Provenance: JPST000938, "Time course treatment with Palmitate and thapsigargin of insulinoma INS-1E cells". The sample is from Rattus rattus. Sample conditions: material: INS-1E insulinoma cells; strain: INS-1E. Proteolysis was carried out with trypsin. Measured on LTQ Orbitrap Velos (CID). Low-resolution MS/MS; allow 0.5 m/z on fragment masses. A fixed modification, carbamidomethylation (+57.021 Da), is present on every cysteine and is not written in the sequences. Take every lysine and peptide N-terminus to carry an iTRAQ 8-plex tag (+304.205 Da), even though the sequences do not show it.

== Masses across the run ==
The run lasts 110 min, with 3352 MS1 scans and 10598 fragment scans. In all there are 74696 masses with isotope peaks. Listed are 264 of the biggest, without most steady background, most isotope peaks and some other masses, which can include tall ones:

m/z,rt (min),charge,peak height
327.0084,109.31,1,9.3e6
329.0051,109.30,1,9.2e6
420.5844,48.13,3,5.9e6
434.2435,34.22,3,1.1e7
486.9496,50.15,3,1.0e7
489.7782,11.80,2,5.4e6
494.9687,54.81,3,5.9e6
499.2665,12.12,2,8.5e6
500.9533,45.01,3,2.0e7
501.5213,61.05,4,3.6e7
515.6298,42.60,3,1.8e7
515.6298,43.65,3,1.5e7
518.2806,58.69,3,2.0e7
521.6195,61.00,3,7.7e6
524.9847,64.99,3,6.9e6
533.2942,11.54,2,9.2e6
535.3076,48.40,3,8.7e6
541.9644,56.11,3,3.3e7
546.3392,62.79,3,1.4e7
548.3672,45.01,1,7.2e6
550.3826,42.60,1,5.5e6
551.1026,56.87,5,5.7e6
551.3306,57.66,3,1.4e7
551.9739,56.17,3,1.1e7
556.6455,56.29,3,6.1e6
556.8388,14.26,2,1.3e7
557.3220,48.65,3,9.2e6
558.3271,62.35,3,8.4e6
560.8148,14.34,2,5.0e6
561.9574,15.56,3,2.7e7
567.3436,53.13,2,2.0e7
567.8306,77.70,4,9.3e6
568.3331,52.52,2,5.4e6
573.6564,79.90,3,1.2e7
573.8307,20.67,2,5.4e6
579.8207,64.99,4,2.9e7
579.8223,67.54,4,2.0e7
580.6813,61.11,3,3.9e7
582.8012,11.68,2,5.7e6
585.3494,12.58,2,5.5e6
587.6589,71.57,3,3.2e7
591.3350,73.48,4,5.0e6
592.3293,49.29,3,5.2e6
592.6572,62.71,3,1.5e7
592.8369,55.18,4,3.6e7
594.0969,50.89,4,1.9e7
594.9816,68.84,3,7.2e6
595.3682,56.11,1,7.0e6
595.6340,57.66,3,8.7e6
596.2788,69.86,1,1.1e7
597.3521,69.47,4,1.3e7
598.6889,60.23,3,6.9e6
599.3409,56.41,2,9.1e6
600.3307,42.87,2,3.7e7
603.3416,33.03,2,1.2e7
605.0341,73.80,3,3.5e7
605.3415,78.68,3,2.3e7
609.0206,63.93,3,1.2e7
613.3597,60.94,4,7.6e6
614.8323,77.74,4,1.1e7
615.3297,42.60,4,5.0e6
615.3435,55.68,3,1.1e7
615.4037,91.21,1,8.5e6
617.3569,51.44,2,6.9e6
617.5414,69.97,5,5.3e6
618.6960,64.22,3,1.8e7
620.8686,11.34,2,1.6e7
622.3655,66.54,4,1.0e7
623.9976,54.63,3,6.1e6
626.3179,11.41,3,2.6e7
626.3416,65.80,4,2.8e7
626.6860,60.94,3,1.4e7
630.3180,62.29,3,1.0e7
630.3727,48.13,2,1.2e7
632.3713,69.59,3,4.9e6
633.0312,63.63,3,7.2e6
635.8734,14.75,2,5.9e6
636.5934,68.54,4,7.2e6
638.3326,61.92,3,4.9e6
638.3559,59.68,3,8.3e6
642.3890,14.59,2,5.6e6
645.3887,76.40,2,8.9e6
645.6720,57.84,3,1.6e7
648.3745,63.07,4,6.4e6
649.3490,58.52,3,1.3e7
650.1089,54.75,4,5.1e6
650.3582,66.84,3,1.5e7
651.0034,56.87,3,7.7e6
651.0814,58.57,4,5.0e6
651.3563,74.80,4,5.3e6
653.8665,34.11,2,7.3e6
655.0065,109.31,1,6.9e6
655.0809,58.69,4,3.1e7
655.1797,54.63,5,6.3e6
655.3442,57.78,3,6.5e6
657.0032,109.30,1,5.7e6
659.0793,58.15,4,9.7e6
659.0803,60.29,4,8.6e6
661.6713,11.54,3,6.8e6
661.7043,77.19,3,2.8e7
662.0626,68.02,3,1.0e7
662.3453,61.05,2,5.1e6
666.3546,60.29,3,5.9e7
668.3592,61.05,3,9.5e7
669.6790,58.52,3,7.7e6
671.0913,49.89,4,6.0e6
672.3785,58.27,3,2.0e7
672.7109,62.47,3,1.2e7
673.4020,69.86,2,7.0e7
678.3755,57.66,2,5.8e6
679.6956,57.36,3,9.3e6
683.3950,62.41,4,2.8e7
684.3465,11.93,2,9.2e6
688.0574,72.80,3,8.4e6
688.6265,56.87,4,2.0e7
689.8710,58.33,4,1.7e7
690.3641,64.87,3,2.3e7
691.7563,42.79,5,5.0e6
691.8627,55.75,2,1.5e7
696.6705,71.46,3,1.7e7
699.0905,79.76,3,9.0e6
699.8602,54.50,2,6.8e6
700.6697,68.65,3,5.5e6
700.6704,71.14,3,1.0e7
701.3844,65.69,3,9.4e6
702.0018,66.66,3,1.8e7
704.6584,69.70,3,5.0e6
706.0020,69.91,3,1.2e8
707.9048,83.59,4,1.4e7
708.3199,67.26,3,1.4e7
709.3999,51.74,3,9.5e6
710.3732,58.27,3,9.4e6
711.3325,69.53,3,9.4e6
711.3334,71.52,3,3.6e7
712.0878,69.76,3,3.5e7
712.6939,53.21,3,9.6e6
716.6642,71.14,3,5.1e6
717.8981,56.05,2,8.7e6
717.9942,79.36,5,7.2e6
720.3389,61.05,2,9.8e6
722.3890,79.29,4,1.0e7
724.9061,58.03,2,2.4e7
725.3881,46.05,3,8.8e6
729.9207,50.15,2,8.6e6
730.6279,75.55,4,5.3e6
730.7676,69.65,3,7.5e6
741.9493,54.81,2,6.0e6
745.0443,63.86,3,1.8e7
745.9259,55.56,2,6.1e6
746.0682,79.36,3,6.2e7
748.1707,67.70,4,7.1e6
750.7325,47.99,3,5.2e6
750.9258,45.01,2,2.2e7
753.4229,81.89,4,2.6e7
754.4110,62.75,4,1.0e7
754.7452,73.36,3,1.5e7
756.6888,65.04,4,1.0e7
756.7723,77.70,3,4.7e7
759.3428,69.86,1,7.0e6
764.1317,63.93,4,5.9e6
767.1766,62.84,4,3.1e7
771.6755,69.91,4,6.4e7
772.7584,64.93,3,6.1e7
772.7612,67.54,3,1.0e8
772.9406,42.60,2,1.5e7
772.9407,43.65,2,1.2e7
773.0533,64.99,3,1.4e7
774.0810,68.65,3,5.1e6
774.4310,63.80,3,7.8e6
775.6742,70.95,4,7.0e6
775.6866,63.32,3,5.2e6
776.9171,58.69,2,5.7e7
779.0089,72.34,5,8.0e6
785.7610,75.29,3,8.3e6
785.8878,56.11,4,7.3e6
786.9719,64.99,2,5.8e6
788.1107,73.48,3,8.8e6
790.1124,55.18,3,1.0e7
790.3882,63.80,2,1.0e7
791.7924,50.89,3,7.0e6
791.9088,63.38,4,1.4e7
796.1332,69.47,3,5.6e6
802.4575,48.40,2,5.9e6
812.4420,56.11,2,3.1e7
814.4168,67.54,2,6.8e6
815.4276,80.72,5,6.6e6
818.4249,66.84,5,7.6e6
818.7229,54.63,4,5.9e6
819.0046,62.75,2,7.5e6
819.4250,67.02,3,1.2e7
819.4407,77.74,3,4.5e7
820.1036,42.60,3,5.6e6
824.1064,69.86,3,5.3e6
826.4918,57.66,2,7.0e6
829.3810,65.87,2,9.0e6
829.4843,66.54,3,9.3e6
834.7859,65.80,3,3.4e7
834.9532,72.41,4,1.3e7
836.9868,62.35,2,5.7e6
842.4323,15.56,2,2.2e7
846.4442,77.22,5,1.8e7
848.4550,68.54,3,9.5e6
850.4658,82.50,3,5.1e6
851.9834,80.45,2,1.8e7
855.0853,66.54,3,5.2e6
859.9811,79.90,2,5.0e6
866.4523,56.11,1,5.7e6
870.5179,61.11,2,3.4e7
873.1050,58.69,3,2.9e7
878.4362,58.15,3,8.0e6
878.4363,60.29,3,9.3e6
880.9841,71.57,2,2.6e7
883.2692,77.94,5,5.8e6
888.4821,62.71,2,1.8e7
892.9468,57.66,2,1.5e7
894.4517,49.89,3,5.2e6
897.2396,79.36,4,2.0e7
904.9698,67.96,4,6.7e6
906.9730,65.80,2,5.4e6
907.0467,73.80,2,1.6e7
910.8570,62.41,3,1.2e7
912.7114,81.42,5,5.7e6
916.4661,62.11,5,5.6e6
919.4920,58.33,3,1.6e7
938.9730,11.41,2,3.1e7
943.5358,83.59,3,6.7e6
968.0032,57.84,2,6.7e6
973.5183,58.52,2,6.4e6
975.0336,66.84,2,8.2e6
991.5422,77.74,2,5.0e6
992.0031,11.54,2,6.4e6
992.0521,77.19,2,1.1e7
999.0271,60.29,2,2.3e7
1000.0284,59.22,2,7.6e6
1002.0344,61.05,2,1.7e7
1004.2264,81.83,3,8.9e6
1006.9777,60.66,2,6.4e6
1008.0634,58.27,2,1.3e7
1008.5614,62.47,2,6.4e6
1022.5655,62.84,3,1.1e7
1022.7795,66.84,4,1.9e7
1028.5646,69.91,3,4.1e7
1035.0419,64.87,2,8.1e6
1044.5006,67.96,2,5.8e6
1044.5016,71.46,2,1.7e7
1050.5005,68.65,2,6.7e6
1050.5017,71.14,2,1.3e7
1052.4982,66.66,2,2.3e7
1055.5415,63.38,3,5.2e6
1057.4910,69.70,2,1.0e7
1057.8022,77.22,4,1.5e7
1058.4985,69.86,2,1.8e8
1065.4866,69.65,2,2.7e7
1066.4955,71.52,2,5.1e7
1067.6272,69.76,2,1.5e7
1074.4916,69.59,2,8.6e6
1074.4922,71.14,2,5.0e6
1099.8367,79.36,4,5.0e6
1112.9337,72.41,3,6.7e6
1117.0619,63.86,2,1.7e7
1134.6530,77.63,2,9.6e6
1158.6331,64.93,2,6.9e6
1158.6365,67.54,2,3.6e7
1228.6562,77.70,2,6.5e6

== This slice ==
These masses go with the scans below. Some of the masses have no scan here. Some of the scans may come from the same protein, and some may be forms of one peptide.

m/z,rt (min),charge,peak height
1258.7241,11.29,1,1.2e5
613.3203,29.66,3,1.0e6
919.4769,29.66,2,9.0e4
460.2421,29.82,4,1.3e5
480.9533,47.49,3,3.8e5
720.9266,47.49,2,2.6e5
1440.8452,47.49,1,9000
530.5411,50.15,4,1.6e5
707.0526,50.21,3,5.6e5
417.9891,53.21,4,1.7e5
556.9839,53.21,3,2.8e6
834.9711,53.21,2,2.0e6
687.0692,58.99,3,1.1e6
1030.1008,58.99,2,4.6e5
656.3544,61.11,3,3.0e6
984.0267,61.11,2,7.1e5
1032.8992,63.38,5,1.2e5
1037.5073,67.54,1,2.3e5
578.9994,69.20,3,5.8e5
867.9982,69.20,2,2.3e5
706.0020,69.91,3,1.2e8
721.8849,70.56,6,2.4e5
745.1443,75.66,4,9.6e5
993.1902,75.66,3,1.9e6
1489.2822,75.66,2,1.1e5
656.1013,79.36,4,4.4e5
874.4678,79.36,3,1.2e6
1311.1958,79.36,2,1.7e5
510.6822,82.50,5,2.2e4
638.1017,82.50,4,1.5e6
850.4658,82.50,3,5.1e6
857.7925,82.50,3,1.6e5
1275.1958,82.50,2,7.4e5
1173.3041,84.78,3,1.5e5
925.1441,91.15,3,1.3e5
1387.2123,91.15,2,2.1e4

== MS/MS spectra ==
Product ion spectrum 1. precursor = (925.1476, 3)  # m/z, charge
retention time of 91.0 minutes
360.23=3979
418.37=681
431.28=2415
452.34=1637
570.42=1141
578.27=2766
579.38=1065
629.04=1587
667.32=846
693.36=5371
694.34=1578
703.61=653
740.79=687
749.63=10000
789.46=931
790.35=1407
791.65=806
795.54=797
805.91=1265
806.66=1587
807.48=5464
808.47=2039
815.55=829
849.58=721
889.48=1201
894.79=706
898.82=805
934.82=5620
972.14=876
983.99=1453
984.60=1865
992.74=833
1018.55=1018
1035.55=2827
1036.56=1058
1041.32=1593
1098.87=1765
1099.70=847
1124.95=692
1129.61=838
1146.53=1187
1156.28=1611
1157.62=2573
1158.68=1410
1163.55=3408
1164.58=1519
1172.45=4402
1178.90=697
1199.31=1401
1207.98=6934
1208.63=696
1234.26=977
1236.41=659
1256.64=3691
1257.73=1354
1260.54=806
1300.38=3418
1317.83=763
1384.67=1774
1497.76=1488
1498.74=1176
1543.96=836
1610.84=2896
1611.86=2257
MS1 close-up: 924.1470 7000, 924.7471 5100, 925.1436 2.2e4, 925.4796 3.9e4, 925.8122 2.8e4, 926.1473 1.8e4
First choice: FSQQQSFVQLLQEVNDFAGQR - very strong
Protein: Cdc42-interacting protein 4 (Trip10, P97531, Rattus norvegicus)
Interpreted peaks:
| m/z | ion |
|---|---|
| 360.23 | y3 |
| 431.28 | y4 |
| 578.27 | y5 |
| 693.36 | y6 |
| 807.48 | y7 |
| 1035.55 | y9 |
| 1163.55 | y10 |
| 452.34 | b1 |
| 667.32 | b3 |
| 795.54 | b4 |
| 1157.62 | b7 |
| 1256.64 | b8 |
| 629.04 | b8++ |
| 1384.67 | b9 |
| 1497.76 | b10 |
| 749.63 | b10++ |
| 1610.84 | b11 |
| 805.91 | b11++ |
| 934.82 | b13++ |
| 983.99 | b14++ |
| 1041.32 | b15++ |
| 1098.87 | b16++ |
| 1172.45 | b17++ |
| 1207.98 | b18++ |
| 1236.41 | b19++ |
| 1300.38 | b20++ |
| 789.46 | y7-H2O |
| 790.35 | y7-NH3 |
| 889.48 | y8-NH3 |
| 1018.55 | y9-NH3 |
| 1146.53 | y10-NH3 |
| 1129.61 | a7 |
| 579.38 | y5 M+1 |
| 694.34 | y6 M+1 |
| 808.47 | y7 M+1 |
| 1036.56 | y9 M+1 |
| 1158.68 | b7 M+1 |
| 1164.58 | y10 M+1 |
| 1257.73 | b8 M+1 |
| 1498.74 | b10 M+1 |
| 1611.86 | b11 M+1 |

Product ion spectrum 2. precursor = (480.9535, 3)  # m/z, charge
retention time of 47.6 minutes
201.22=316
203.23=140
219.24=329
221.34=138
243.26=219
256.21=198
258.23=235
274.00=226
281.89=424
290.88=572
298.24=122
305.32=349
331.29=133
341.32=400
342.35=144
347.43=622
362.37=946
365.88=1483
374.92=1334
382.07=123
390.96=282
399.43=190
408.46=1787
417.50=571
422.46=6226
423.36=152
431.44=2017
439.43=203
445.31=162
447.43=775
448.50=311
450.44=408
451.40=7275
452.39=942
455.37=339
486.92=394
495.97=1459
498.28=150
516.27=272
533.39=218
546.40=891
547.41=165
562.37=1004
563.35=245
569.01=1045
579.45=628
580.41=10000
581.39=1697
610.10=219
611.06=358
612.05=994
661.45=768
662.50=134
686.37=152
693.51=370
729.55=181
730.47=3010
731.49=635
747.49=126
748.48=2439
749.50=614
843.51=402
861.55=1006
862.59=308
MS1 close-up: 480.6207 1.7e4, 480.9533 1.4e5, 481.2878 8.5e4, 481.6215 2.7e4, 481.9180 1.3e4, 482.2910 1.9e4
First choice: GIADSLEK - very strong
Protein: Spectrin repeat containing nuclear envelope protein 1 (Syne1, A0ABK0LEP2, Rattus norvegicus)
Interpreted peaks:
| m/z | ion |
|---|---|
| 451.40 | y1 |
| 580.41 | y2 |
| 290.88 | y2++ |
| 693.51 | y3 |
| 347.43 | y3++ |
| 390.96 | y4++ |
| 362.37 | b1 |
| 546.40 | b3 |
| 661.45 | b4 |
| 748.48 | b5 |
| 374.92 | b5++ |
| 861.55 | b6 |
| 431.44 | b6++ |
| 495.97 | b7++ |
| 562.37 | y2-H2O |
| 730.47 | b5-H2O |
| 365.88 | b5-H2O++ |
| 843.51 | b6-H2O |
| 422.46 | b6-H2O++ |
| 447.43 | a2 |
| 452.39 | y1 M+1 |
| 547.41 | b3 M+1 |
| 581.39 | y2 M+1 |
| 662.50 | b4 M+1 |
| 731.49 | b5-H2O M+1 |
| 749.50 | b5 M+1 |
| 862.59 | b6 M+1 |

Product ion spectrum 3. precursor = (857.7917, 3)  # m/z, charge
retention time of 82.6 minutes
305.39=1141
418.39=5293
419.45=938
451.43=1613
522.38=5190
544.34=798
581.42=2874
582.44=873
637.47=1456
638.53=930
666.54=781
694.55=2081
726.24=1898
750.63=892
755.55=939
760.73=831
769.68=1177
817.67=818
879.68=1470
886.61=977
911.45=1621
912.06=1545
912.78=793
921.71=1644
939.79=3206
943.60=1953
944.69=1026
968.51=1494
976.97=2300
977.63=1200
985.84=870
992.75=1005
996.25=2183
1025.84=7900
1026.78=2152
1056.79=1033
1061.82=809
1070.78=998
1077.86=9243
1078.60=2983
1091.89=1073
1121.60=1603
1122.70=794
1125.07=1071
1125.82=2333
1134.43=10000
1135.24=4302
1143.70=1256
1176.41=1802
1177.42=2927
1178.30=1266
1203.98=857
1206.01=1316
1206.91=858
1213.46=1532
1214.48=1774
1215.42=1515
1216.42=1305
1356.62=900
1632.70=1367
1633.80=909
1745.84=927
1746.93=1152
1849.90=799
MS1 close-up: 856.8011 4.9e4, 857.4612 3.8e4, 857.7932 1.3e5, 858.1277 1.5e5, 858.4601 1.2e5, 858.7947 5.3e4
First choice: unknown

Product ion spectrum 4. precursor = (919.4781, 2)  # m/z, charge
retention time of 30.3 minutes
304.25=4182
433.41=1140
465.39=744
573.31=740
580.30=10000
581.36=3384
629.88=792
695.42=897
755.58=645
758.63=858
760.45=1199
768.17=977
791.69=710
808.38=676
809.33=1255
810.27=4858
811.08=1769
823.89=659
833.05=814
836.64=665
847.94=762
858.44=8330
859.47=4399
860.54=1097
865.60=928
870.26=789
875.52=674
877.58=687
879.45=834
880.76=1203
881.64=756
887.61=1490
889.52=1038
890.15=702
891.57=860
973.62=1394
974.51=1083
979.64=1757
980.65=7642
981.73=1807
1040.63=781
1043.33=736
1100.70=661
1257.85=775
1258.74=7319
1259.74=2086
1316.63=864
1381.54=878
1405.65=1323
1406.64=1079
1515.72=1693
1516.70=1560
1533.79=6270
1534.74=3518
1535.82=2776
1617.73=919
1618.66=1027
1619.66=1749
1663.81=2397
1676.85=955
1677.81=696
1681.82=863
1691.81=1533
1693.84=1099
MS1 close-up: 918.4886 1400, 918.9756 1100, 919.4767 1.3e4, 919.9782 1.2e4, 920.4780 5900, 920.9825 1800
First choice: QKDYDFEER - very strong
Protein: Zinc finger matrin-type protein 2 (Zmat2, A6J341, Rattus norvegicus)
Interpreted peaks:
| m/z | ion |
|---|---|
| 304.25 | y2 |
| 580.30 | y4 |
| 695.42 | y5 |
| 858.44 | y6 |
| 973.62 | y7 |
| 865.60 | b2 |
| 980.65 | b3 |
| 1258.74 | b5 |
| 629.88 | b5++ |
| 768.17 | b7++ |
| 1663.81 | b8 |
| 433.41 | b1 or y3 |
| 1405.65 | y8 or b6 |
| 581.36 | y4 M+1 |
| 859.47 | y6 M+1 |
| 974.51 | y7 M+1 |
| 981.73 | b3 M+1 |
| 1259.74 | b5 M+1 |

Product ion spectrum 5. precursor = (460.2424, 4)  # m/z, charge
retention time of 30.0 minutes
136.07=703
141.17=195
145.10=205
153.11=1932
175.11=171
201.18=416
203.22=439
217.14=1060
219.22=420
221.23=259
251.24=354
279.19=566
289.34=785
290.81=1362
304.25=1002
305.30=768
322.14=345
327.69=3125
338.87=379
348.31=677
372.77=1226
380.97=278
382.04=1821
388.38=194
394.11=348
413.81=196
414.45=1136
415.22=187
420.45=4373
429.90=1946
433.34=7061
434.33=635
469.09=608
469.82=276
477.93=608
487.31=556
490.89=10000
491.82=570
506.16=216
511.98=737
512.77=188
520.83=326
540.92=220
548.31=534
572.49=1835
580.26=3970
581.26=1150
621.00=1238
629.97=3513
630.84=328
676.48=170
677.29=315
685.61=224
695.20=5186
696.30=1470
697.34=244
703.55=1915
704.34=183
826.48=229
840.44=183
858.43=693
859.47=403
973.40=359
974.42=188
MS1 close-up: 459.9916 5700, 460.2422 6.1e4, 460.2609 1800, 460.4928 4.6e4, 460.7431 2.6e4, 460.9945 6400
The same neutral mass as scan 4, in a different charge state and at about the same time. The peaks in common include scan 4's b5++, y2, y4, y5, y6 and y7.
First choice: QKDYDFEER - very strong
Protein: Zinc finger matrin-type protein 2 (Zmat2, A6J341, Rattus norvegicus)
Interpreted peaks:
| m/z | ion |
|---|---|
| 304.25 | y2 |
| 580.26 | y4 |
| 290.81 | y4++ |
| 695.20 | y5 |
| 348.31 | y5++ |
| 858.43 | y6 |
| 429.90 | y6++ |
| 973.40 | y7 |
| 487.31 | y7++ |
| 490.89 | b3++ |
| 572.49 | b4++ |
| 629.97 | b5++ |
| 621.00 | b5-H2O++ |
| 217.14 | y3++ or b1++ |
| 433.34 | y3 or b1 |
| 703.55 | y8++ or b6++ |
| 136.07 | Imm-Y |
| 581.26 | y4 M+1 |
| 696.30 | y5 M+1 |
| 859.47 | y6 M+1 |
| 974.42 | y7 M+1 |

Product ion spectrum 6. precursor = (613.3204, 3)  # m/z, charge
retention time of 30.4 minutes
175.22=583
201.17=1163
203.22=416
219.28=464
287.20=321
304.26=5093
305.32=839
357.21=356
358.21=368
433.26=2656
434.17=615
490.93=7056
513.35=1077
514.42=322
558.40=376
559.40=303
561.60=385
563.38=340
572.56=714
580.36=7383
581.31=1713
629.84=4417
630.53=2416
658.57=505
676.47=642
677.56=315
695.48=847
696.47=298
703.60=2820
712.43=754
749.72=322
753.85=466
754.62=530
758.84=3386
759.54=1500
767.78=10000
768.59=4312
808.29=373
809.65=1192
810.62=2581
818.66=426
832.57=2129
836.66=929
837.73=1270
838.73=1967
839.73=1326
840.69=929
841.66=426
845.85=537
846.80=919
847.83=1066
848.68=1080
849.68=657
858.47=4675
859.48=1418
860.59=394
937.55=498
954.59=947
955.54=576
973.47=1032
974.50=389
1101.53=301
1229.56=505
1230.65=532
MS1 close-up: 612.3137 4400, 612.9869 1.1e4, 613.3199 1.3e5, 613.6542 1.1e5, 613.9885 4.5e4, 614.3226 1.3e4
The same neutral mass as scan 5, at another charge and at about the same time. Recurring here: scan 5's b3++, b4++, b5++, y2, y4, y6 and y7.
First choice: QKDYDFEER - very strong
Protein: Zinc finger matrin-type protein 2 (Zmat2, A6J341, Rattus norvegicus)
Interpreted peaks:
| m/z | ion |
|---|---|
| 175.22 | y1 |
| 304.26 | y2 |
| 433.26 | y3 |
| 580.36 | y4 |
| 858.47 | y6 |
| 973.47 | y7 |
| 490.93 | b3++ |
| 572.56 | b4++ |
| 629.84 | b5++ |
| 767.78 | b7++ |
| 832.57 | b8++ |
| 287.20 | y2-NH3 |
| 848.68 | b2-NH3 |
| 837.73 | a2 |
| 703.60 | y8++ or b6++ |
| 434.17 | y3 M+1 |
| 581.31 | y4 M+1 |
| 849.68 | b2-NH3 M+1 |
| 859.48 | y6 M+1 |
| 974.50 | y7 M+1 |

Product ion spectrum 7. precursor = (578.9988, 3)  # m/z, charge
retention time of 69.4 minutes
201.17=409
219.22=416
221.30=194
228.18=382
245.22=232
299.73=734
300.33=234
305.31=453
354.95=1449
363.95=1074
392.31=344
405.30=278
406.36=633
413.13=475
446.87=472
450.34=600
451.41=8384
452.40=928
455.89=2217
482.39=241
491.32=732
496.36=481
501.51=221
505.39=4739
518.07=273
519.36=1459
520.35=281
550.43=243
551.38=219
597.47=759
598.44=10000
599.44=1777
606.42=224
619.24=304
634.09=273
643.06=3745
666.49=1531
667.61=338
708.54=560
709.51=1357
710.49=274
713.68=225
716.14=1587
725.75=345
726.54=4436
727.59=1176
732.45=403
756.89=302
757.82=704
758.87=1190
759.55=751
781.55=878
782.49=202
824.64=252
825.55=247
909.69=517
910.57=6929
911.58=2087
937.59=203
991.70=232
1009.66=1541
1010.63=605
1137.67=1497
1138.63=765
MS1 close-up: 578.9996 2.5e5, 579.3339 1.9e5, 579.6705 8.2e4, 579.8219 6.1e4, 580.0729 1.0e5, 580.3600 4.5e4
First choice: TLFDEVQFK - very strong
Protein: Spectrin repeat containing nuclear envelope protein 1 (Syne1, A0ABK0LEP2, Rattus norvegicus)
Interpreted peaks:
| m/z | ion |
|---|---|
| 451.41 | y1 |
| 598.44 | y2 |
| 299.73 | y2++ |
| 726.54 | y3 |
| 363.95 | y3++ |
| 406.36 | b1 |
| 519.36 | b2 |
| 666.49 | b3 |
| 781.55 | b4 |
| 910.57 | b5 |
| 455.89 | b5++ |
| 1009.66 | b6 |
| 505.39 | b6++ |
| 1137.67 | b7 |
| 643.06 | b8++ |
| 708.54 | y3-H2O |
| 709.51 | y3-NH3 |
| 937.59 | y5-NH3 |
| 496.36 | b6-H2O++ |
| 452.40 | y1 M+1 |
| 520.35 | b2 M+1 |
| 599.44 | y2 M+1 |
| 667.61 | b3 M+1 |
| 710.49 | y3-NH3 M+1 |
| 727.59 | y3 M+1 |
| 782.49 | b4 M+1 |
| 911.58 | b5 M+1 |
| 1010.63 | b6 M+1 |
| 1138.63 | b7 M+1 |

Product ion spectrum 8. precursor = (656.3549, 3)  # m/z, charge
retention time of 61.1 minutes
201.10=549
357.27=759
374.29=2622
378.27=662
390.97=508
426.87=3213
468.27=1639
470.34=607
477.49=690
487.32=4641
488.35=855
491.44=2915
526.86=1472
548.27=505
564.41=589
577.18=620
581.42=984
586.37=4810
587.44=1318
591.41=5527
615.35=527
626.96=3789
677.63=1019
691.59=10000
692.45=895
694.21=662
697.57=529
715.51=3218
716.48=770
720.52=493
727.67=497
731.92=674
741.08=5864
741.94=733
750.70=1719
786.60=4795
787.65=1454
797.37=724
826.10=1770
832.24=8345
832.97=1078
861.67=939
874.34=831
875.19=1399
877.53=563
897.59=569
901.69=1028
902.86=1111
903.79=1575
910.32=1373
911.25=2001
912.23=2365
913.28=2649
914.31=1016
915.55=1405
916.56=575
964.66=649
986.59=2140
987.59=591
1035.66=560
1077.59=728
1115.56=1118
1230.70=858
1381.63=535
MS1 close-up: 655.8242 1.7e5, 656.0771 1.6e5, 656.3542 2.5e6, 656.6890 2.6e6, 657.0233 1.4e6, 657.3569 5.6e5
First choice: YLRDEAEAEVLGAAR - very strong
Protein: Polyprenol dehydrogenase (Dhrsx, A0A8J8YGQ6, Rattus norvegicus)
Interpreted peaks:
| m/z | ion |
|---|---|
| 374.29 | y4 |
| 487.32 | y5 |
| 586.37 | y6 |
| 715.51 | y7 |
| 786.60 | y8 |
| 915.55 | y9 |
| 986.59 | y10 |
| 1115.56 | y11 |
| 1230.70 | y12 |
| 750.70 | y14++ |
| 468.27 | b1 |
| 581.42 | b2 |
| 426.87 | b4++ |
| 491.44 | b5++ |
| 526.86 | b6++ |
| 591.41 | b7++ |
| 626.96 | b8++ |
| 1381.63 | b9 |
| 691.59 | b9++ |
| 741.08 | b10++ |
| 797.37 | b11++ |
| 826.10 | b12++ |
| 861.67 | b13++ |
| 357.27 | y4-NH3 |
| 470.34 | y5-NH3 |
| 720.52 | b3-NH3 |
| 964.66 | b5-NH3 |
| 1035.66 | b6-NH3 |
| 731.92 | b10-H2O++ |
| 488.35 | y5 M+1 |
| 587.44 | y6 M+1 |
| 716.48 | y7 M+1 |
| 787.65 | y8 M+1 |
| 916.56 | y9 M+1 |
| 987.59 | y10 M+1 |

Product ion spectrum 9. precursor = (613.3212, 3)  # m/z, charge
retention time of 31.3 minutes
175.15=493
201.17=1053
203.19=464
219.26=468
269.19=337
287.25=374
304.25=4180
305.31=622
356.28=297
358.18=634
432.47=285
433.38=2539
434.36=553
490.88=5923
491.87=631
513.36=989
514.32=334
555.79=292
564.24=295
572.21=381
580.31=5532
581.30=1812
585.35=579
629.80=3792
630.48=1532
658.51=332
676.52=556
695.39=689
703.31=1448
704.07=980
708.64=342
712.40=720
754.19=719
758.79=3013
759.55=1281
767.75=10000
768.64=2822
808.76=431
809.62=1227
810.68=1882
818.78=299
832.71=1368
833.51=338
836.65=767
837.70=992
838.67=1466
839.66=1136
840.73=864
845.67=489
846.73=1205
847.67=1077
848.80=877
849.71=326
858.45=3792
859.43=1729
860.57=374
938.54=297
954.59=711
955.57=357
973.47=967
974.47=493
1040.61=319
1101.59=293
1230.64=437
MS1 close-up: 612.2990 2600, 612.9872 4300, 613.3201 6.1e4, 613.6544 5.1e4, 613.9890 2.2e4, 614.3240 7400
Same neutral mass as scan 4, at another charge. The peaks in common include scan 4's b5++, b7++, y2, y4, y5, y6 and y7.
First choice: QKDYDFEER - very strong
Protein: Zinc finger matrin-type protein 2 (Zmat2, A6J341, Rattus norvegicus)
Interpreted peaks:
| m/z | ion |
|---|---|
| 175.15 | y1 |
| 304.25 | y2 |
| 580.31 | y4 |
| 695.39 | y5 |
| 858.45 | y6 |
| 973.47 | y7 |
| 490.88 | b3++ |
| 629.80 | b5++ |
| 767.75 | b7++ |
| 832.71 | b8++ |
| 287.25 | y2-NH3 |
| 837.70 | a2 |
| 433.38 | b1 or y3 |
| 703.31 | y8++ or b6++ |
| 581.30 | y4 M+1 |
| 859.43 | y6 M+1 |
| 974.47 | y7 M+1 |

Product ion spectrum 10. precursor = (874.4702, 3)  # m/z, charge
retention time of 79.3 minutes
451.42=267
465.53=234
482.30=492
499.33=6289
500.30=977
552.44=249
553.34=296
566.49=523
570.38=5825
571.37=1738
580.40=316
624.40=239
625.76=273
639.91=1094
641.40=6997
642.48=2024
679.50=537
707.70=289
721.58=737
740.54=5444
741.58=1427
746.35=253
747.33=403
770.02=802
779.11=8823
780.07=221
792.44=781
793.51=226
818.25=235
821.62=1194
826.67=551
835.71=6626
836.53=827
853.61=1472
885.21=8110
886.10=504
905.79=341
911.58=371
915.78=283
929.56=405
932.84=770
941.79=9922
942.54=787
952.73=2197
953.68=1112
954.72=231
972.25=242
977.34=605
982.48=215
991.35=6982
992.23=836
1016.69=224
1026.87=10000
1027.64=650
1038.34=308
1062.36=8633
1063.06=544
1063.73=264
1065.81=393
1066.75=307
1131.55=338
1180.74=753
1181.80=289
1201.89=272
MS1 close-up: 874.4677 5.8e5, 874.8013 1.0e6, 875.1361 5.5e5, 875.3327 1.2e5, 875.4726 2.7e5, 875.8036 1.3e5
First choice: TGSEIHSDFYDIVLVAAPLNR - strong
Protein: Prenylcysteine oxidase 1 (Pcyox1, Q99ML5, Rattus norvegicus)
Interpreted peaks:
| m/z | ion |
|---|---|
| 499.33 | y4 |
| 570.38 | y5 |
| 641.40 | y6 |
| 740.54 | y7 |
| 853.61 | y8 |
| 952.73 | y9 |
| 1065.81 | y10 |
| 1180.74 | y11 |
| 972.25 | y17++ |
| 679.50 | b4 |
| 792.44 | b5 |
| 929.56 | b6 |
| 1016.69 | b7 |
| 1131.55 | b8 |
| 639.91 | b9++ |
| 721.58 | b10++ |
| 779.11 | b11++ |
| 835.71 | b12++ |
| 885.21 | b13++ |
| 941.79 | b14++ |
| 991.35 | b15++ |
| 1026.87 | b16++ |
| 1062.36 | b17++ |
| 482.30 | y4-NH3 |
| 553.34 | y5-NH3 |
| 624.40 | y6-NH3 |
| 911.58 | b6-H2O |
| 770.02 | b11-H2O++ |
| 500.30 | y4 M+1 |
| 571.37 | y5 M+1 |
| 642.48 | y6 M+1 |
| 741.58 | y7 M+1 |
| 793.51 | b5 M+1 |
| 953.68 | y9 M+1 |
| 1066.75 | y10 M+1 |
| 1181.80 | y11 M+1 |

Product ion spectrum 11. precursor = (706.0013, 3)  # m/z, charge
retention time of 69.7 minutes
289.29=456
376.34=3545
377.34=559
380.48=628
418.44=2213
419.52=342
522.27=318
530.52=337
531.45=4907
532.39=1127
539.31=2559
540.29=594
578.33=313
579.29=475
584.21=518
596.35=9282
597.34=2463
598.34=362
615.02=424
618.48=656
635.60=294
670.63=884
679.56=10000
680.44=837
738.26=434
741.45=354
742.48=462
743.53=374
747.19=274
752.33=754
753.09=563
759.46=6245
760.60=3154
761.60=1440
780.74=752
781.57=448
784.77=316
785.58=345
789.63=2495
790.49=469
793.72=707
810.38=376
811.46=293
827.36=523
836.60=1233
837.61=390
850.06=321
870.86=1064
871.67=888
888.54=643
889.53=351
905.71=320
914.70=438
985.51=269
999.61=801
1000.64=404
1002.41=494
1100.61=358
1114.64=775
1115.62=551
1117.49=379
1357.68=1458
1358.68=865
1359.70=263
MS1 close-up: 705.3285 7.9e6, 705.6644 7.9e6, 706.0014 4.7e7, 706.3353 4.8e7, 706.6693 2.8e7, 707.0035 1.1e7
First choice: not identified

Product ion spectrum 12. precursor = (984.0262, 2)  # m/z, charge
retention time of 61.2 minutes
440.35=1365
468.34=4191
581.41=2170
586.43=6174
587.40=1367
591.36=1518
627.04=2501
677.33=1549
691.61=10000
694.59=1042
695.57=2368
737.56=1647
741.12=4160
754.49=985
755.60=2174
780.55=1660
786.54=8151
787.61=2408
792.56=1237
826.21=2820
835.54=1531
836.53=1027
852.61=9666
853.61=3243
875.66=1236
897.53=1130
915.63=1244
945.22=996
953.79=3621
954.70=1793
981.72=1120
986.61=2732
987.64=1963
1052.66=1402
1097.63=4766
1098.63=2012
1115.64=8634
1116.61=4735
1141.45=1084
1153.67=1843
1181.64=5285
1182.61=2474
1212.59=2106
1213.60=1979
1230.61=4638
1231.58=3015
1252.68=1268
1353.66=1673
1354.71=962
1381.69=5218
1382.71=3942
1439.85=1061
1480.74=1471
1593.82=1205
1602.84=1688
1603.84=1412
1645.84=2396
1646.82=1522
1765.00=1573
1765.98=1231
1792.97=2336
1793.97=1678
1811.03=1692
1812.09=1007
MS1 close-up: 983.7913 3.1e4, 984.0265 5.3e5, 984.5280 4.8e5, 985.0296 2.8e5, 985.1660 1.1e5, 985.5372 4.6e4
Same neutral mass as scan 8, at another charge and at about the same time. Recurring here: that scan's b10++, b12++, y6, y8, y9, y10, y11 and y12.
First choice: YLRDEAEAEVLGAAR - very strong
Protein: Polyprenol dehydrogenase (Dhrsx, A0A8J8YGQ6, Rattus norvegicus)
Interpreted peaks:
| m/z | ion |
|---|---|
| 586.43 | y6 |
| 786.54 | y8 |
| 915.63 | y9 |
| 986.61 | y10 |
| 1115.64 | y11 |
| 1230.61 | y12 |
| 468.34 | b1 |
| 581.41 | b2 |
| 737.56 | b3 |
| 852.61 | b4 |
| 981.72 | b5 |
| 1052.66 | b6 |
| 1181.64 | b7 |
| 591.36 | b7++ |
| 1252.68 | b8 |
| 627.04 | b8++ |
| 1381.69 | b9 |
| 691.61 | b9++ |
| 1480.74 | b10 |
| 741.12 | b10++ |
| 1593.82 | b11 |
| 826.21 | b12++ |
| 1792.97 | b14 |
| 897.53 | y9-H2O |
| 835.54 | b4-NH3 |
| 440.35 | a1 |
| 1153.67 | a7 |
| 1765.00 | a14 |
| 587.40 | y6 M+1 |
| 787.61 | y8 M+1 |
| 836.53 | b4-NH3 M+1 |
| 853.61 | b4 M+1 |
| 987.64 | y10 M+1 |
| 1116.61 | y11 M+1 |
| 1182.61 | b7 M+1 |
| 1231.58 | y12 M+1 |
| 1382.71 | b9 M+1 |
| 1793.97 | b14 M+1 |

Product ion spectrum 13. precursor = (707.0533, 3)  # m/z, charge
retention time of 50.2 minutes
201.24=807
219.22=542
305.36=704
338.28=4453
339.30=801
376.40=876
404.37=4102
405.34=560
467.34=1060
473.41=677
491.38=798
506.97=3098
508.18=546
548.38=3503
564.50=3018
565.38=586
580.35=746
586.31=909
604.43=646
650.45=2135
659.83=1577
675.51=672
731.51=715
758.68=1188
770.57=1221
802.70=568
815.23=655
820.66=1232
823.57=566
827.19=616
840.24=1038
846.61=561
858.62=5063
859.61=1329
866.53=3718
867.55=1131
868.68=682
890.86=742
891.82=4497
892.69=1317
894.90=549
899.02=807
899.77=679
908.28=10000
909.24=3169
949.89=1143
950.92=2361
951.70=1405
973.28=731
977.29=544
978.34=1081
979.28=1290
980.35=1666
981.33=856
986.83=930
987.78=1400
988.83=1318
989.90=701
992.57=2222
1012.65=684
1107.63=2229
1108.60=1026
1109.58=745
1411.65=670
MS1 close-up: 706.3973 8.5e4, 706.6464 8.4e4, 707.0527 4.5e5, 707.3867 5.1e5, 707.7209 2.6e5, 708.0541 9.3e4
First choice: VSISEGDDKIEYR - very strong
Protein: rRNA 2'-O-methyltransferase fibrillarin (Fbl, P22509, Rattus norvegicus)
Interpreted peaks:
| m/z | ion |
|---|---|
| 338.28 | y2 |
| 467.34 | y3 |
| 580.35 | y4 |
| 1012.65 | y5 |
| 506.97 | y5++ |
| 564.50 | y6++ |
| 650.45 | y8++ |
| 758.68 | y10++ |
| 815.23 | y11++ |
| 858.62 | y12++ |
| 404.37 | b1 |
| 491.38 | b2 |
| 604.43 | b3 |
| 820.66 | b5 |
| 992.57 | b7 |
| 1107.63 | b8 |
| 770.57 | b9++ |
| 827.19 | b10++ |
| 891.82 | b11++ |
| 973.28 | b12++ |
| 473.41 | b2-H2O |
| 376.40 | a1 |
| 405.34 | b1 M+1 |
| 1108.60 | b8 M+1 |

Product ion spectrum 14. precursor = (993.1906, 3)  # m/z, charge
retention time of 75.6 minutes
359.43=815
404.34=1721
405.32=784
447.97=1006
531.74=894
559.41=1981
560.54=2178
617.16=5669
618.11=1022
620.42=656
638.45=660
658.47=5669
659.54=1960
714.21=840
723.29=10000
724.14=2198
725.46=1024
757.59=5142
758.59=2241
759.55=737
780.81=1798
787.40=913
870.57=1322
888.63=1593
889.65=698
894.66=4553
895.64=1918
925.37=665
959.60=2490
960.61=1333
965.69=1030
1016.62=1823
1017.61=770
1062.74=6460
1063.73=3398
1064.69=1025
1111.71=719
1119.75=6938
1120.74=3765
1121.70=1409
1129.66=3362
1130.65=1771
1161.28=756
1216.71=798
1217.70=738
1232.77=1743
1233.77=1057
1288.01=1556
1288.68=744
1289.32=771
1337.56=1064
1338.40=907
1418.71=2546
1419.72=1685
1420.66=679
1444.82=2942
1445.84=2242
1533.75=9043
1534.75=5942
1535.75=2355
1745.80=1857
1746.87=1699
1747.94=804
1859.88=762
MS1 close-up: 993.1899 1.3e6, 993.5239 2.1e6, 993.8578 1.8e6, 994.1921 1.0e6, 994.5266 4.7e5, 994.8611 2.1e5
First choice: VSFSYAGLSSDDPDLGPAHVVTVIAR - very strong
Protein: Transmembrane protein 43 (Tmem43, Q5XIP9, Rattus norvegicus)
Interpreted peaks:
| m/z | ion |
|---|---|
| 359.43 | y3 |
| 559.41 | y5 |
| 658.47 | y6 |
| 757.59 | y7 |
| 894.66 | y8 |
| 447.97 | y8++ |
| 965.69 | y9 |
| 1062.74 | y10 |
| 1119.75 | y11 |
| 560.54 | y11++ |
| 1232.77 | y12 |
| 1444.82 | y14 |
| 723.29 | y14++ |
| 925.37 | y18++ |
| 1288.01 | y25++ |
| 404.34 | b1 |
| 638.45 | b3 |
| 725.46 | b4 |
| 888.63 | b5 |
| 959.60 | b6 |
| 1016.62 | b7 |
| 1129.66 | b8 |
| 1216.71 | b9 |
| 1418.71 | b11 |
| 1533.75 | b12 |
| 1745.80 | b14 |
| 620.42 | b3-H2O |
| 870.57 | b5-H2O |
| 617.16 | y18+++ or y12++ |
| 780.81 | y15++ or y23+++ |
| 659.54 | y6 M+1 |
| 758.59 | y7 M+1 |
| 889.65 | b5 M+1 |
| 895.64 | y8 M+1 |
| 960.61 | b6 M+1 |
| 1017.61 | b7 M+1 |
| 1063.73 | y10 M+1 |
| 1120.74 | y11 M+1 |
| 1130.65 | b8 M+1 |
| 1217.70 | b9 M+1 |
| 1233.77 | y12 M+1 |
| 1419.72 | b11 M+1 |
| 1445.84 | y14 M+1 |
| 1534.75 | b12 M+1 |
| 1746.87 | b14 M+1 |

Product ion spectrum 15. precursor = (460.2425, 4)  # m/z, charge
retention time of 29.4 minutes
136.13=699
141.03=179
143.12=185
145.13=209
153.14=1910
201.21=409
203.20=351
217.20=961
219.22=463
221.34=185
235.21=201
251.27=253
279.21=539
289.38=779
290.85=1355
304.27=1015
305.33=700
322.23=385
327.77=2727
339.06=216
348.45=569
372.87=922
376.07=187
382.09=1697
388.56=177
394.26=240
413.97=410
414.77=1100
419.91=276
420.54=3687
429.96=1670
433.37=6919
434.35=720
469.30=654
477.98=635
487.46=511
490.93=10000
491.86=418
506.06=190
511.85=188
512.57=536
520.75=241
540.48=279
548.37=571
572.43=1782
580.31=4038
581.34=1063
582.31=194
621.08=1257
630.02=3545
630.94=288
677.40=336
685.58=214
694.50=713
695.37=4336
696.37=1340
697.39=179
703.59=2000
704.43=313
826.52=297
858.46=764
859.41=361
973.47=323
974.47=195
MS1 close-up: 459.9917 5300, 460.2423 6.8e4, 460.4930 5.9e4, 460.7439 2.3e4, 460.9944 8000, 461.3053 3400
The same precursor as scan 5. Shared peaks include scan 5's y4, y4++, y5, y5++, y6, y6++, y7 and y7++.
First choice: QKDYDFEER - very strong
Protein: Zinc finger matrin-type protein 2 (Zmat2, A6J341, Rattus norvegicus)
Interpreted peaks:
| m/z | ion |
|---|---|
| 304.27 | y2 |
| 580.31 | y4 |
| 290.85 | y4++ |
| 695.37 | y5 |
| 348.45 | y5++ |
| 858.46 | y6 |
| 429.96 | y6++ |
| 973.47 | y7 |
| 487.46 | y7++ |
| 490.93 | b3++ |
| 572.43 | b4++ |
| 630.02 | b5++ |
| 677.40 | y5-H2O |
| 621.08 | b5-H2O++ |
| 217.20 | y3++ or b1++ |
| 433.37 | b1 or y3 |
| 703.59 | y8++ or b6++ |
| 136.13 | Imm-Y |
| 581.34 | y4 M+1 |
| 696.37 | y5 M+1 |
| 859.41 | y6 M+1 |
| 974.47 | y7 M+1 |

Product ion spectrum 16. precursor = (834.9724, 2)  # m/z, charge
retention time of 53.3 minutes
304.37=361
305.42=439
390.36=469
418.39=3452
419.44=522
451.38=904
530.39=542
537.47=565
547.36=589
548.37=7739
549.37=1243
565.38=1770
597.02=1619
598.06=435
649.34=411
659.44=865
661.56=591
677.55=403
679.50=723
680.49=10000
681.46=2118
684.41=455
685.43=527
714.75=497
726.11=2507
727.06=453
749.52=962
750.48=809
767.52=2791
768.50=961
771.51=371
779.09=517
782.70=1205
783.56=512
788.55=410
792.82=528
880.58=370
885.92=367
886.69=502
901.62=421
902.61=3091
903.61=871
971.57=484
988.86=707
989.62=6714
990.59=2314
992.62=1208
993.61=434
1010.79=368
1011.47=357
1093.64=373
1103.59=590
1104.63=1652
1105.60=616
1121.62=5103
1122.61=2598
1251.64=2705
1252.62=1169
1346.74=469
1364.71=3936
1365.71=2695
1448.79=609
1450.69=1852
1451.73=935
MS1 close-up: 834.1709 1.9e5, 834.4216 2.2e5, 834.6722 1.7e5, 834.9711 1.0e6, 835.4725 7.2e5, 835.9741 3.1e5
First choice: LFDSPQEPK - very strong
Protein: DENN domain containing 4C (Dennd4c, A0ABK0L1E9, Rattus norvegicus)
Interpreted peaks:
| m/z | ion |
|---|---|
| 451.38 | y1 |
| 548.37 | y2 |
| 677.55 | y3 |
| 902.61 | y5 |
| 989.62 | y6 |
| 1104.63 | y7 |
| 1251.64 | y8 |
| 418.39 | b1 |
| 565.38 | b2 |
| 680.49 | b3 |
| 767.52 | b4 |
| 992.62 | b6 |
| 1121.62 | b7 |
| 530.39 | y2-H2O |
| 659.44 | y3-H2O |
| 788.55 | y4-NH3 |
| 971.57 | y6-H2O |
| 547.36 | b2-H2O |
| 749.52 | b4-H2O |
| 1103.59 | b7-H2O |
| 390.36 | a1 |
| 537.47 | a2 |
| 1093.64 | a7 |
| 419.44 | b1 M+1 |
| 549.37 | y2 M+1 |
| 681.46 | b3 M+1 |
| 768.50 | b4 M+1 |
| 903.61 | y5 M+1 |
| 990.59 | y6 M+1 |
| 993.61 | b6 M+1 |
| 1105.60 | y7 M+1 |
| 1122.61 | b7 M+1 |
| 1252.62 | y8 M+1 |

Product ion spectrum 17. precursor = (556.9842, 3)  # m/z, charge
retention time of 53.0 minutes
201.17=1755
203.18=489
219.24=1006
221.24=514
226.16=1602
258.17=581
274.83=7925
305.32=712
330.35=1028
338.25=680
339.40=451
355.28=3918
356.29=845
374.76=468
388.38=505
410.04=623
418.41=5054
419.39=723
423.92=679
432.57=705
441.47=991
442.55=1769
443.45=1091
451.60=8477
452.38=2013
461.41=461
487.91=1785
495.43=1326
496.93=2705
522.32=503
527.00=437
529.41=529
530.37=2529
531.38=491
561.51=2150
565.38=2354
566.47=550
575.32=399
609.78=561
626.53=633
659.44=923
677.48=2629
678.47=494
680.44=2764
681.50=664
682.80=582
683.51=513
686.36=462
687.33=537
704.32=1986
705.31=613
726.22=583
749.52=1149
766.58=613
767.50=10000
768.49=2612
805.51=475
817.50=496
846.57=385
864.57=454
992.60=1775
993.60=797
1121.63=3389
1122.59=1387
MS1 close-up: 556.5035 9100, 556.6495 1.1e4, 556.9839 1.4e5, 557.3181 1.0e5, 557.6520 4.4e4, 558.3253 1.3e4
The same neutral mass as scan 16, in a different charge state and at about the same time. Shared peaks include scan 16's b1, b2, b3, b4, b6, b7 and y3.
First choice: LFDSPQEPK - very strong
Protein: DENN domain containing 4C (Dennd4c, A0ABK0L1E9, Rattus norvegicus)
Interpreted peaks:
| m/z | ion |
|---|---|
| 226.16 | y1++ |
| 274.83 | y2++ |
| 677.48 | y3 |
| 805.51 | y4 |
| 495.43 | y6++ |
| 626.53 | y8++ |
| 418.41 | b1 |
| 565.38 | b2 |
| 680.44 | b3 |
| 767.50 | b4 |
| 864.57 | b5 |
| 992.60 | b6 |
| 496.93 | b6++ |
| 1121.63 | b7 |
| 561.51 | b7++ |
| 609.78 | b8++ |
| 530.37 | y2-H2O |
| 659.44 | y3-H2O |
| 749.52 | b4-H2O |
| 846.57 | b5-H2O |
| 423.92 | b5-H2O++ |
| 487.91 | b6-H2O++ |
| 451.60 | y5++ or y1 |
| 419.39 | b1 M+1 |
| 566.47 | b2 M+1 |
| 678.47 | y3 M+1 |
| 681.50 | b3 M+1 |
| 768.49 | b4 M+1 |
| 993.60 | b6 M+1 |
| 1122.59 | b7 M+1 |

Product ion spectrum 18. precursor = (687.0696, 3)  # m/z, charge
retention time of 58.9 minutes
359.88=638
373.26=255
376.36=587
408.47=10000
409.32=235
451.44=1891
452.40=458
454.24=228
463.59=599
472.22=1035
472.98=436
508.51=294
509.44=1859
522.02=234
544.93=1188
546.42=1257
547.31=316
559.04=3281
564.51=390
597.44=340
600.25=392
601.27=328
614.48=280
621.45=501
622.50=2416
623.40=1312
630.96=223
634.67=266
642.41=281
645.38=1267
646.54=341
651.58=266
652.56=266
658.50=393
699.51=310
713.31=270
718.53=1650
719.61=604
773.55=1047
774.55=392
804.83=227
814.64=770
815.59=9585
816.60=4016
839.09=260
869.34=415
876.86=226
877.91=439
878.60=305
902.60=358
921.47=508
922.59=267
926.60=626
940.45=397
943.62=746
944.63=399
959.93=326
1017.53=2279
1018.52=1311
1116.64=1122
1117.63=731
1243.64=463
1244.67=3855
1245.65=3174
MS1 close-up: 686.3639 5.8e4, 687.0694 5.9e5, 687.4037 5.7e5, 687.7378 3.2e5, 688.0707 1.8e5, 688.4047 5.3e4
First choice: AGIVQEDVQPPGLK - very strong
Protein: Small integral membrane protein 20 (Smim20, C0HLM6, Rattus norvegicus)
Interpreted peaks:
| m/z | ion |
|---|---|
| 451.44 | y1 |
| 564.51 | y2 |
| 621.45 | y3 |
| 718.53 | y4 |
| 815.59 | y5 |
| 408.47 | y5++ |
| 943.62 | y6 |
| 472.22 | y6++ |
| 522.02 | y7++ |
| 376.36 | b1 |
| 546.42 | b3 |
| 645.38 | b4 |
| 773.55 | b5 |
| 902.60 | b6 |
| 1017.53 | b7 |
| 509.44 | b7++ |
| 1116.64 | b8 |
| 559.04 | b8++ |
| 1244.67 | b9 |
| 926.60 | y6-NH3 |
| 452.40 | y1 M+1 |
| 547.31 | b3 M+1 |
| 646.54 | b4 M+1 |
| 719.61 | y4 M+1 |
| 774.55 | b5 M+1 |
| 816.60 | y5 M+1 |
| 944.63 | y6 M+1 |
| 1018.52 | b7 M+1 |
| 1117.63 | b8 M+1 |
| 1245.65 | b9 M+1 |

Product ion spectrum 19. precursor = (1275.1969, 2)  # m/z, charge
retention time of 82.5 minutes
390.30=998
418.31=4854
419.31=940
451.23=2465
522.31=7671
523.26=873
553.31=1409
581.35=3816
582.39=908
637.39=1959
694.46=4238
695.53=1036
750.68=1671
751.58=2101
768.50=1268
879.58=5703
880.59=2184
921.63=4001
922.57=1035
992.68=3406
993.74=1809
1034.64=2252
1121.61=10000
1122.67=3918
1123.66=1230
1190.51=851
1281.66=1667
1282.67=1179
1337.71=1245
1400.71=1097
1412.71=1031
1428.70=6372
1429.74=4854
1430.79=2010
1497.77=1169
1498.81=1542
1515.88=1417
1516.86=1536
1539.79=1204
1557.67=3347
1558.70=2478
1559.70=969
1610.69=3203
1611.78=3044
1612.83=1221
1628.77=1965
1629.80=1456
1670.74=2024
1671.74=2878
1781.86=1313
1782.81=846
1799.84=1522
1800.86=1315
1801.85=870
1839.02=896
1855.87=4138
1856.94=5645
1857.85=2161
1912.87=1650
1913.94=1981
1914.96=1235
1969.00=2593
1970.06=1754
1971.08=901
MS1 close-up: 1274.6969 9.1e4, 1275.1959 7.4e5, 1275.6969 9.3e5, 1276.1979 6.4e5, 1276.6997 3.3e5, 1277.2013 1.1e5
First choice: IYLGQLECFSLGNLDAK - very strong
Protein: GDP-mannose 4,6 dehydratase (Gmds, F7FFK9, Rattus norvegicus)
Interpreted peaks:
| m/z | ion |
|---|---|
| 451.23 | y1 |
| 522.31 | y2 |
| 637.39 | y3 |
| 750.68 | y4 |
| 921.63 | y6 |
| 1034.64 | y7 |
| 1428.70 | y10 |
| 1557.67 | y11 |
| 1670.74 | y12 |
| 1855.87 | y14 |
| 1969.00 | y15 |
| 418.31 | b1 |
| 581.35 | b2 |
| 694.46 | b3 |
| 751.58 | b4 |
| 879.58 | b5 |
| 992.68 | b6 |
| 1281.66 | b8 |
| 1515.88 | b10 |
| 1628.77 | b11 |
| 1799.84 | b13 |
| 1912.87 | b14 |
| 1539.79 | y11-H2O |
| 1497.77 | b10-H2O |
| 1498.81 | b10-NH3 |
| 1610.69 | b11-H2O |
| 390.30 | a1 |
| 553.31 | a2 |
| 1400.71 | a9 |
| 1121.61 | y8 or b7 |
| 1781.86 | b13-H2O or y13-NH3 |
| 419.31 | b1 M+1 |
| 523.26 | y2 M+1 |
| 582.39 | b2 M+1 |
| 695.53 | b3 M+1 |
| 880.59 | b5 M+1 |
| 922.57 | y6 M+1 |
| 993.74 | b6 M+1 |
| 1282.67 | b8 M+1 |
| 1429.74 | y10 M+1 |
| 1516.86 | b10 M+1 |
| 1558.70 | y11 M+1 |
| 1611.78 | b11-H2O M+1 |
| 1629.80 | b11 M+1 |
| 1800.86 | b13 M+1 |
| 1856.94 | y14 M+1 |
| 1913.94 | b14 M+1 |
| 1970.06 | y15 M+1 |

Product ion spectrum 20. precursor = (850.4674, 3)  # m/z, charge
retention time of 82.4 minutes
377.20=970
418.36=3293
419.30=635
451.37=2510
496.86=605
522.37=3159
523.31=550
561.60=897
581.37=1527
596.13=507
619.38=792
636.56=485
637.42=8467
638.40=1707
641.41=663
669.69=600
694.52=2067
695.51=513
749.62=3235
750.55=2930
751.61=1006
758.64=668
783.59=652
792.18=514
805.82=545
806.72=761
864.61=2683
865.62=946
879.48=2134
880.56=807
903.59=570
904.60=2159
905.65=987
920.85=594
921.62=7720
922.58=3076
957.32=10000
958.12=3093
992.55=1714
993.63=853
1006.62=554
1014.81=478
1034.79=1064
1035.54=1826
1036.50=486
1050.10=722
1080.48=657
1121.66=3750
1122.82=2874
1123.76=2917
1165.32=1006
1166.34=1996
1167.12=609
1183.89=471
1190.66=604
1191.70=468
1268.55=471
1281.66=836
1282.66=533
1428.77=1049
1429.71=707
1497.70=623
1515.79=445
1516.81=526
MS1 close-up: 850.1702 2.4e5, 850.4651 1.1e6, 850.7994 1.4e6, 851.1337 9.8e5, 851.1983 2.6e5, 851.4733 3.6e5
The same neutral mass as scan 19, in a different charge state and at about the same time. Recurring here: scan 19's b6, b8, b10, y1, y2, y3, y6 and y7.
First choice: IYLGQLECFSLGNLDAK - very strong
Protein: GDP-mannose 4,6 dehydratase (Gmds, F7FFK9, Rattus norvegicus)
Interpreted peaks:
| m/z | ion |
|---|---|
| 451.37 | y1 |
| 522.37 | y2 |
| 637.42 | y3 |
| 864.61 | y5 |
| 921.62 | y6 |
| 1034.79 | y7 |
| 561.60 | y8++ |
| 418.36 | b1 |
| 581.37 | b2 |
| 694.52 | b3 |
| 879.48 | b5 |
| 992.55 | b6 |
| 1281.66 | b8 |
| 641.41 | b8++ |
| 1515.79 | b10 |
| 758.64 | b10++ |
| 957.32 | b14++ |
| 1050.10 | b16++ |
| 619.38 | y3-H2O |
| 903.59 | y6-H2O |
| 904.60 | y6-NH3 |
| 749.62 | b10-H2O++ |
| 1121.66 | y8 or b7 |
| 1428.77 | y10 or b9 |
| 419.30 | b1 M+1 |
| 523.31 | y2 M+1 |
| 638.40 | y3 M+1 |
| 695.51 | b3 M+1 |
| 865.62 | y5 M+1 |
| 880.56 | b5 M+1 |
| 905.65 | y6-NH3 M+1 |
| 922.58 | y6 M+1 |
| 993.63 | b6 M+1 |
| 1282.66 | b8 M+1 |
| 1516.81 | b10 M+1 |

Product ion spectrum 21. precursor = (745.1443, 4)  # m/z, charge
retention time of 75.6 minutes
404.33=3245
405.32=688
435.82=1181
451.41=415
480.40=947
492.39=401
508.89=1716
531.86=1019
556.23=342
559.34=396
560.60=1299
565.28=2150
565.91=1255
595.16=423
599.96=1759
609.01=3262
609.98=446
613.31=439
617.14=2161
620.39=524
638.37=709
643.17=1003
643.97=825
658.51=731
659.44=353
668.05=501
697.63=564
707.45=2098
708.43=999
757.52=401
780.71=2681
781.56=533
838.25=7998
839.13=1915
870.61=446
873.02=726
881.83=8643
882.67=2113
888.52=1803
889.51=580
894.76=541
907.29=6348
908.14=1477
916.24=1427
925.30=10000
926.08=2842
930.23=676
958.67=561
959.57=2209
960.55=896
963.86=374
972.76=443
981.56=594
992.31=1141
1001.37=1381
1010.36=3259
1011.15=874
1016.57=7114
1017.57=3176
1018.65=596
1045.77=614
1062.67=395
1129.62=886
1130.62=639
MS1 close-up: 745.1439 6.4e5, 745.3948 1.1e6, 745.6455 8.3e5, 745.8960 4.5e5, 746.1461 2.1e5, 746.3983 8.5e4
The same neutral mass as scan 14, at another charge and at about the same time. The peaks in common include that scan's b7, b8, y6, y7, y8, y10, y11++ and y18++.
First choice: VSFSYAGLSSDDPDLGPAHVVTVIAR - very strong
Protein: Transmembrane protein 43 (Tmem43, Q5XIP9, Rattus norvegicus)
Interpreted peaks:
| m/z | ion |
|---|---|
| 658.51 | y6 |
| 757.52 | y7 |
| 894.76 | y8 |
| 1062.67 | y10 |
| 531.86 | y10++ |
| 560.60 | y11++ |
| 780.71 | y15++ |
| 838.25 | y16++ |
| 881.83 | y17++ |
| 925.30 | y18++ |
| 981.56 | y19++ |
| 1010.36 | y20++ |
| 404.33 | b1 |
| 638.37 | b3 |
| 888.52 | b5 |
| 959.57 | b6 |
| 1016.57 | b7 |
| 1129.62 | b8 |
| 609.01 | b9++ |
| 930.23 | b15++ |
| 958.67 | b16++ |
| 916.24 | y18-H2O++ |
| 620.39 | b3-H2O |
| 707.45 | b4-H2O |
| 617.14 | y12++ or y18+++ |
| 405.32 | b1 M+1 |
| 659.44 | y6 M+1 |
| 708.43 | b4-H2O M+1 |
| 889.51 | b5 M+1 |
| 960.55 | b6 M+1 |
| 1017.57 | b7 M+1 |
| 1130.62 | b8 M+1 |

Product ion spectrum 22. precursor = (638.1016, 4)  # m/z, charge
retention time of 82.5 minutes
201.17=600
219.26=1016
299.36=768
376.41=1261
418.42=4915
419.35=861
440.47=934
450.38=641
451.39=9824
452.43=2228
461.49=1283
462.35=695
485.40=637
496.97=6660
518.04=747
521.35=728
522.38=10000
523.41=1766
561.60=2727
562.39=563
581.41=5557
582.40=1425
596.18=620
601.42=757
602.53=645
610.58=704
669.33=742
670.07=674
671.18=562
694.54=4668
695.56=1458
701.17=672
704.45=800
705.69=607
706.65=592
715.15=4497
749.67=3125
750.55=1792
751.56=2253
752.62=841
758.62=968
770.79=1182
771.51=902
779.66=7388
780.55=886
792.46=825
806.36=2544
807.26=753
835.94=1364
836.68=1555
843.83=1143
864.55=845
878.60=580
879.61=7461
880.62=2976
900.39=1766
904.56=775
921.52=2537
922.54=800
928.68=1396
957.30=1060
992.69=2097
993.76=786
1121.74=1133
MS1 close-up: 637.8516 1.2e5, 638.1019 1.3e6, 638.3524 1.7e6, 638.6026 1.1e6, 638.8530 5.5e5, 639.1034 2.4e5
The same neutral mass as scan 19, at another charge and at about the same time. The peaks in common include scan 19's b3, b4, b5, b6, y1, y2, y4 and y6.
First choice: IYLGQLECFSLGNLDAK - very strong
Protein: GDP-mannose 4,6 dehydratase (Gmds, F7FFK9, Rattus norvegicus)
Interpreted peaks:
| m/z | ion |
|---|---|
| 451.39 | y1 |
| 522.38 | y2 |
| 750.55 | y4 |
| 864.55 | y5 |
| 921.52 | y6 |
| 461.49 | y6++ |
| 518.04 | y7++ |
| 561.60 | y8++ |
| 779.66 | y11++ |
| 835.94 | y12++ |
| 928.68 | y14++ |
| 418.42 | b1 |
| 581.41 | b2 |
| 694.54 | b3 |
| 751.56 | b4 |
| 879.61 | b5 |
| 440.47 | b5++ |
| 992.69 | b6 |
| 496.97 | b6++ |
| 758.62 | b10++ |
| 843.83 | b12++ |
| 957.30 | b14++ |
| 904.56 | y6-NH3 |
| 749.67 | b10-H2O++ |
| 715.15 | y10++ or b9++ |
| 900.39 | y13++ or b13++ |
| 1121.74 | y8 or b7 |
| 419.35 | b1 M+1 |
| 452.43 | y1 M+1 |
| 523.41 | y2 M+1 |
| 582.40 | b2 M+1 |
| 695.56 | b3 M+1 |
| 752.62 | b4 M+1 |
| 880.62 | b5 M+1 |
| 922.54 | y6 M+1 |
| 993.76 | b6 M+1 |

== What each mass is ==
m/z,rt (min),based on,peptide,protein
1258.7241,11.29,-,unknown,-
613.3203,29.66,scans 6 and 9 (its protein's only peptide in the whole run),QKDYDFEER,Zmat2 (rests on one peptide)
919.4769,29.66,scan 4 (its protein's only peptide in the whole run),QKDYDFEER,Zmat2 (rests on one peptide)
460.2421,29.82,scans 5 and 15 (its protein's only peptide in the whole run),QKDYDFEER,Zmat2 (rests on one peptide)
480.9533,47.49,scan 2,GIADSLEK,Syne1
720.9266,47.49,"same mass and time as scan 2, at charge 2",GIADSLEK,Syne1
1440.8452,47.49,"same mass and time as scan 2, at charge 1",GIADSLEK,Syne1
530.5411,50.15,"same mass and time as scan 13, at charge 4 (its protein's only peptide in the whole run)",VSISEGDDKIEYR,Fbl (rests on one peptide)
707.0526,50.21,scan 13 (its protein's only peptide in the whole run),VSISEGDDKIEYR,Fbl (rests on one peptide)
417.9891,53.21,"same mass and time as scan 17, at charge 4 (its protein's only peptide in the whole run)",LFDSPQEPK,Dennd4c (rests on one peptide)
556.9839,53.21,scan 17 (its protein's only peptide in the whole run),LFDSPQEPK,Dennd4c (rests on one peptide)
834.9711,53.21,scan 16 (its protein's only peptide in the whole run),LFDSPQEPK,Dennd4c (rests on one peptide)
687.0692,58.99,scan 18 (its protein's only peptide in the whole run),AGIVQEDVQPPGLK,Smim20 (rests on one peptide)
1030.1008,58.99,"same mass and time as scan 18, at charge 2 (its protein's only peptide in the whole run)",AGIVQEDVQPPGLK,Smim20 (rests on one peptide)
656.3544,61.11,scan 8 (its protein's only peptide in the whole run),YLRDEAEAEVLGAAR,Dhrsx (rests on one peptide)
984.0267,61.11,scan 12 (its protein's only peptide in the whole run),YLRDEAEAEVLGAAR,Dhrsx (rests on one peptide)
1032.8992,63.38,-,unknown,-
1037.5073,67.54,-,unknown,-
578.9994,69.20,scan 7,TLFDEVQFK,Syne1
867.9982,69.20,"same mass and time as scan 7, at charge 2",TLFDEVQFK,Syne1
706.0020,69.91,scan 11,unknown,-
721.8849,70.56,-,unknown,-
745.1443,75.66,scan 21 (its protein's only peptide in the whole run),VSFSYAGLSSDDPDLGPAHVVTVIAR,Tmem43 (rests on one peptide)
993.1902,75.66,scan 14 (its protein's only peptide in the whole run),VSFSYAGLSSDDPDLGPAHVVTVIAR,Tmem43 (rests on one peptide)
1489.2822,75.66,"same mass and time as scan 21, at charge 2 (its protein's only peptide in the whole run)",VSFSYAGLSSDDPDLGPAHVVTVIAR,Tmem43 (rests on one peptide)
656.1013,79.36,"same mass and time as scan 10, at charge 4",TGSEIHSDFYDIVLVAAPLNR,Pcyox1
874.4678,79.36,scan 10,TGSEIHSDFYDIVLVAAPLNR,Pcyox1
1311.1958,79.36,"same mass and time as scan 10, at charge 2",TGSEIHSDFYDIVLVAAPLNR,Pcyox1
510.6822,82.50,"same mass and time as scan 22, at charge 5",IYLGQLECFSLGNLDAK,Gmds
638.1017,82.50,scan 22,IYLGQLECFSLGNLDAK,Gmds
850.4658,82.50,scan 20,IYLGQLECFSLGNLDAK,Gmds
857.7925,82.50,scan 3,unknown,-
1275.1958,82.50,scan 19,IYLGQLECFSLGNLDAK,Gmds
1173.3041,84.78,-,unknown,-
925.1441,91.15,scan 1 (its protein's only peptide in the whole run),FSQQQSFVQLLQEVNDFAGQR,Trip10 (rests on one peptide)
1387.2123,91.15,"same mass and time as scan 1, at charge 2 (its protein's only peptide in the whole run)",FSQQQSFVQLLQEVNDFAGQR,Trip10 (rests on one peptide)

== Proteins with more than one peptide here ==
- Scans 2 and 7: 2 peptides of Spectrin repeat containing nuclear envelope protein 1 (Syne1, A0ABK0LEP2, Rattus norvegicus). These scans cover residues 7605-7613 and 7684-7691 of its 8820 residues.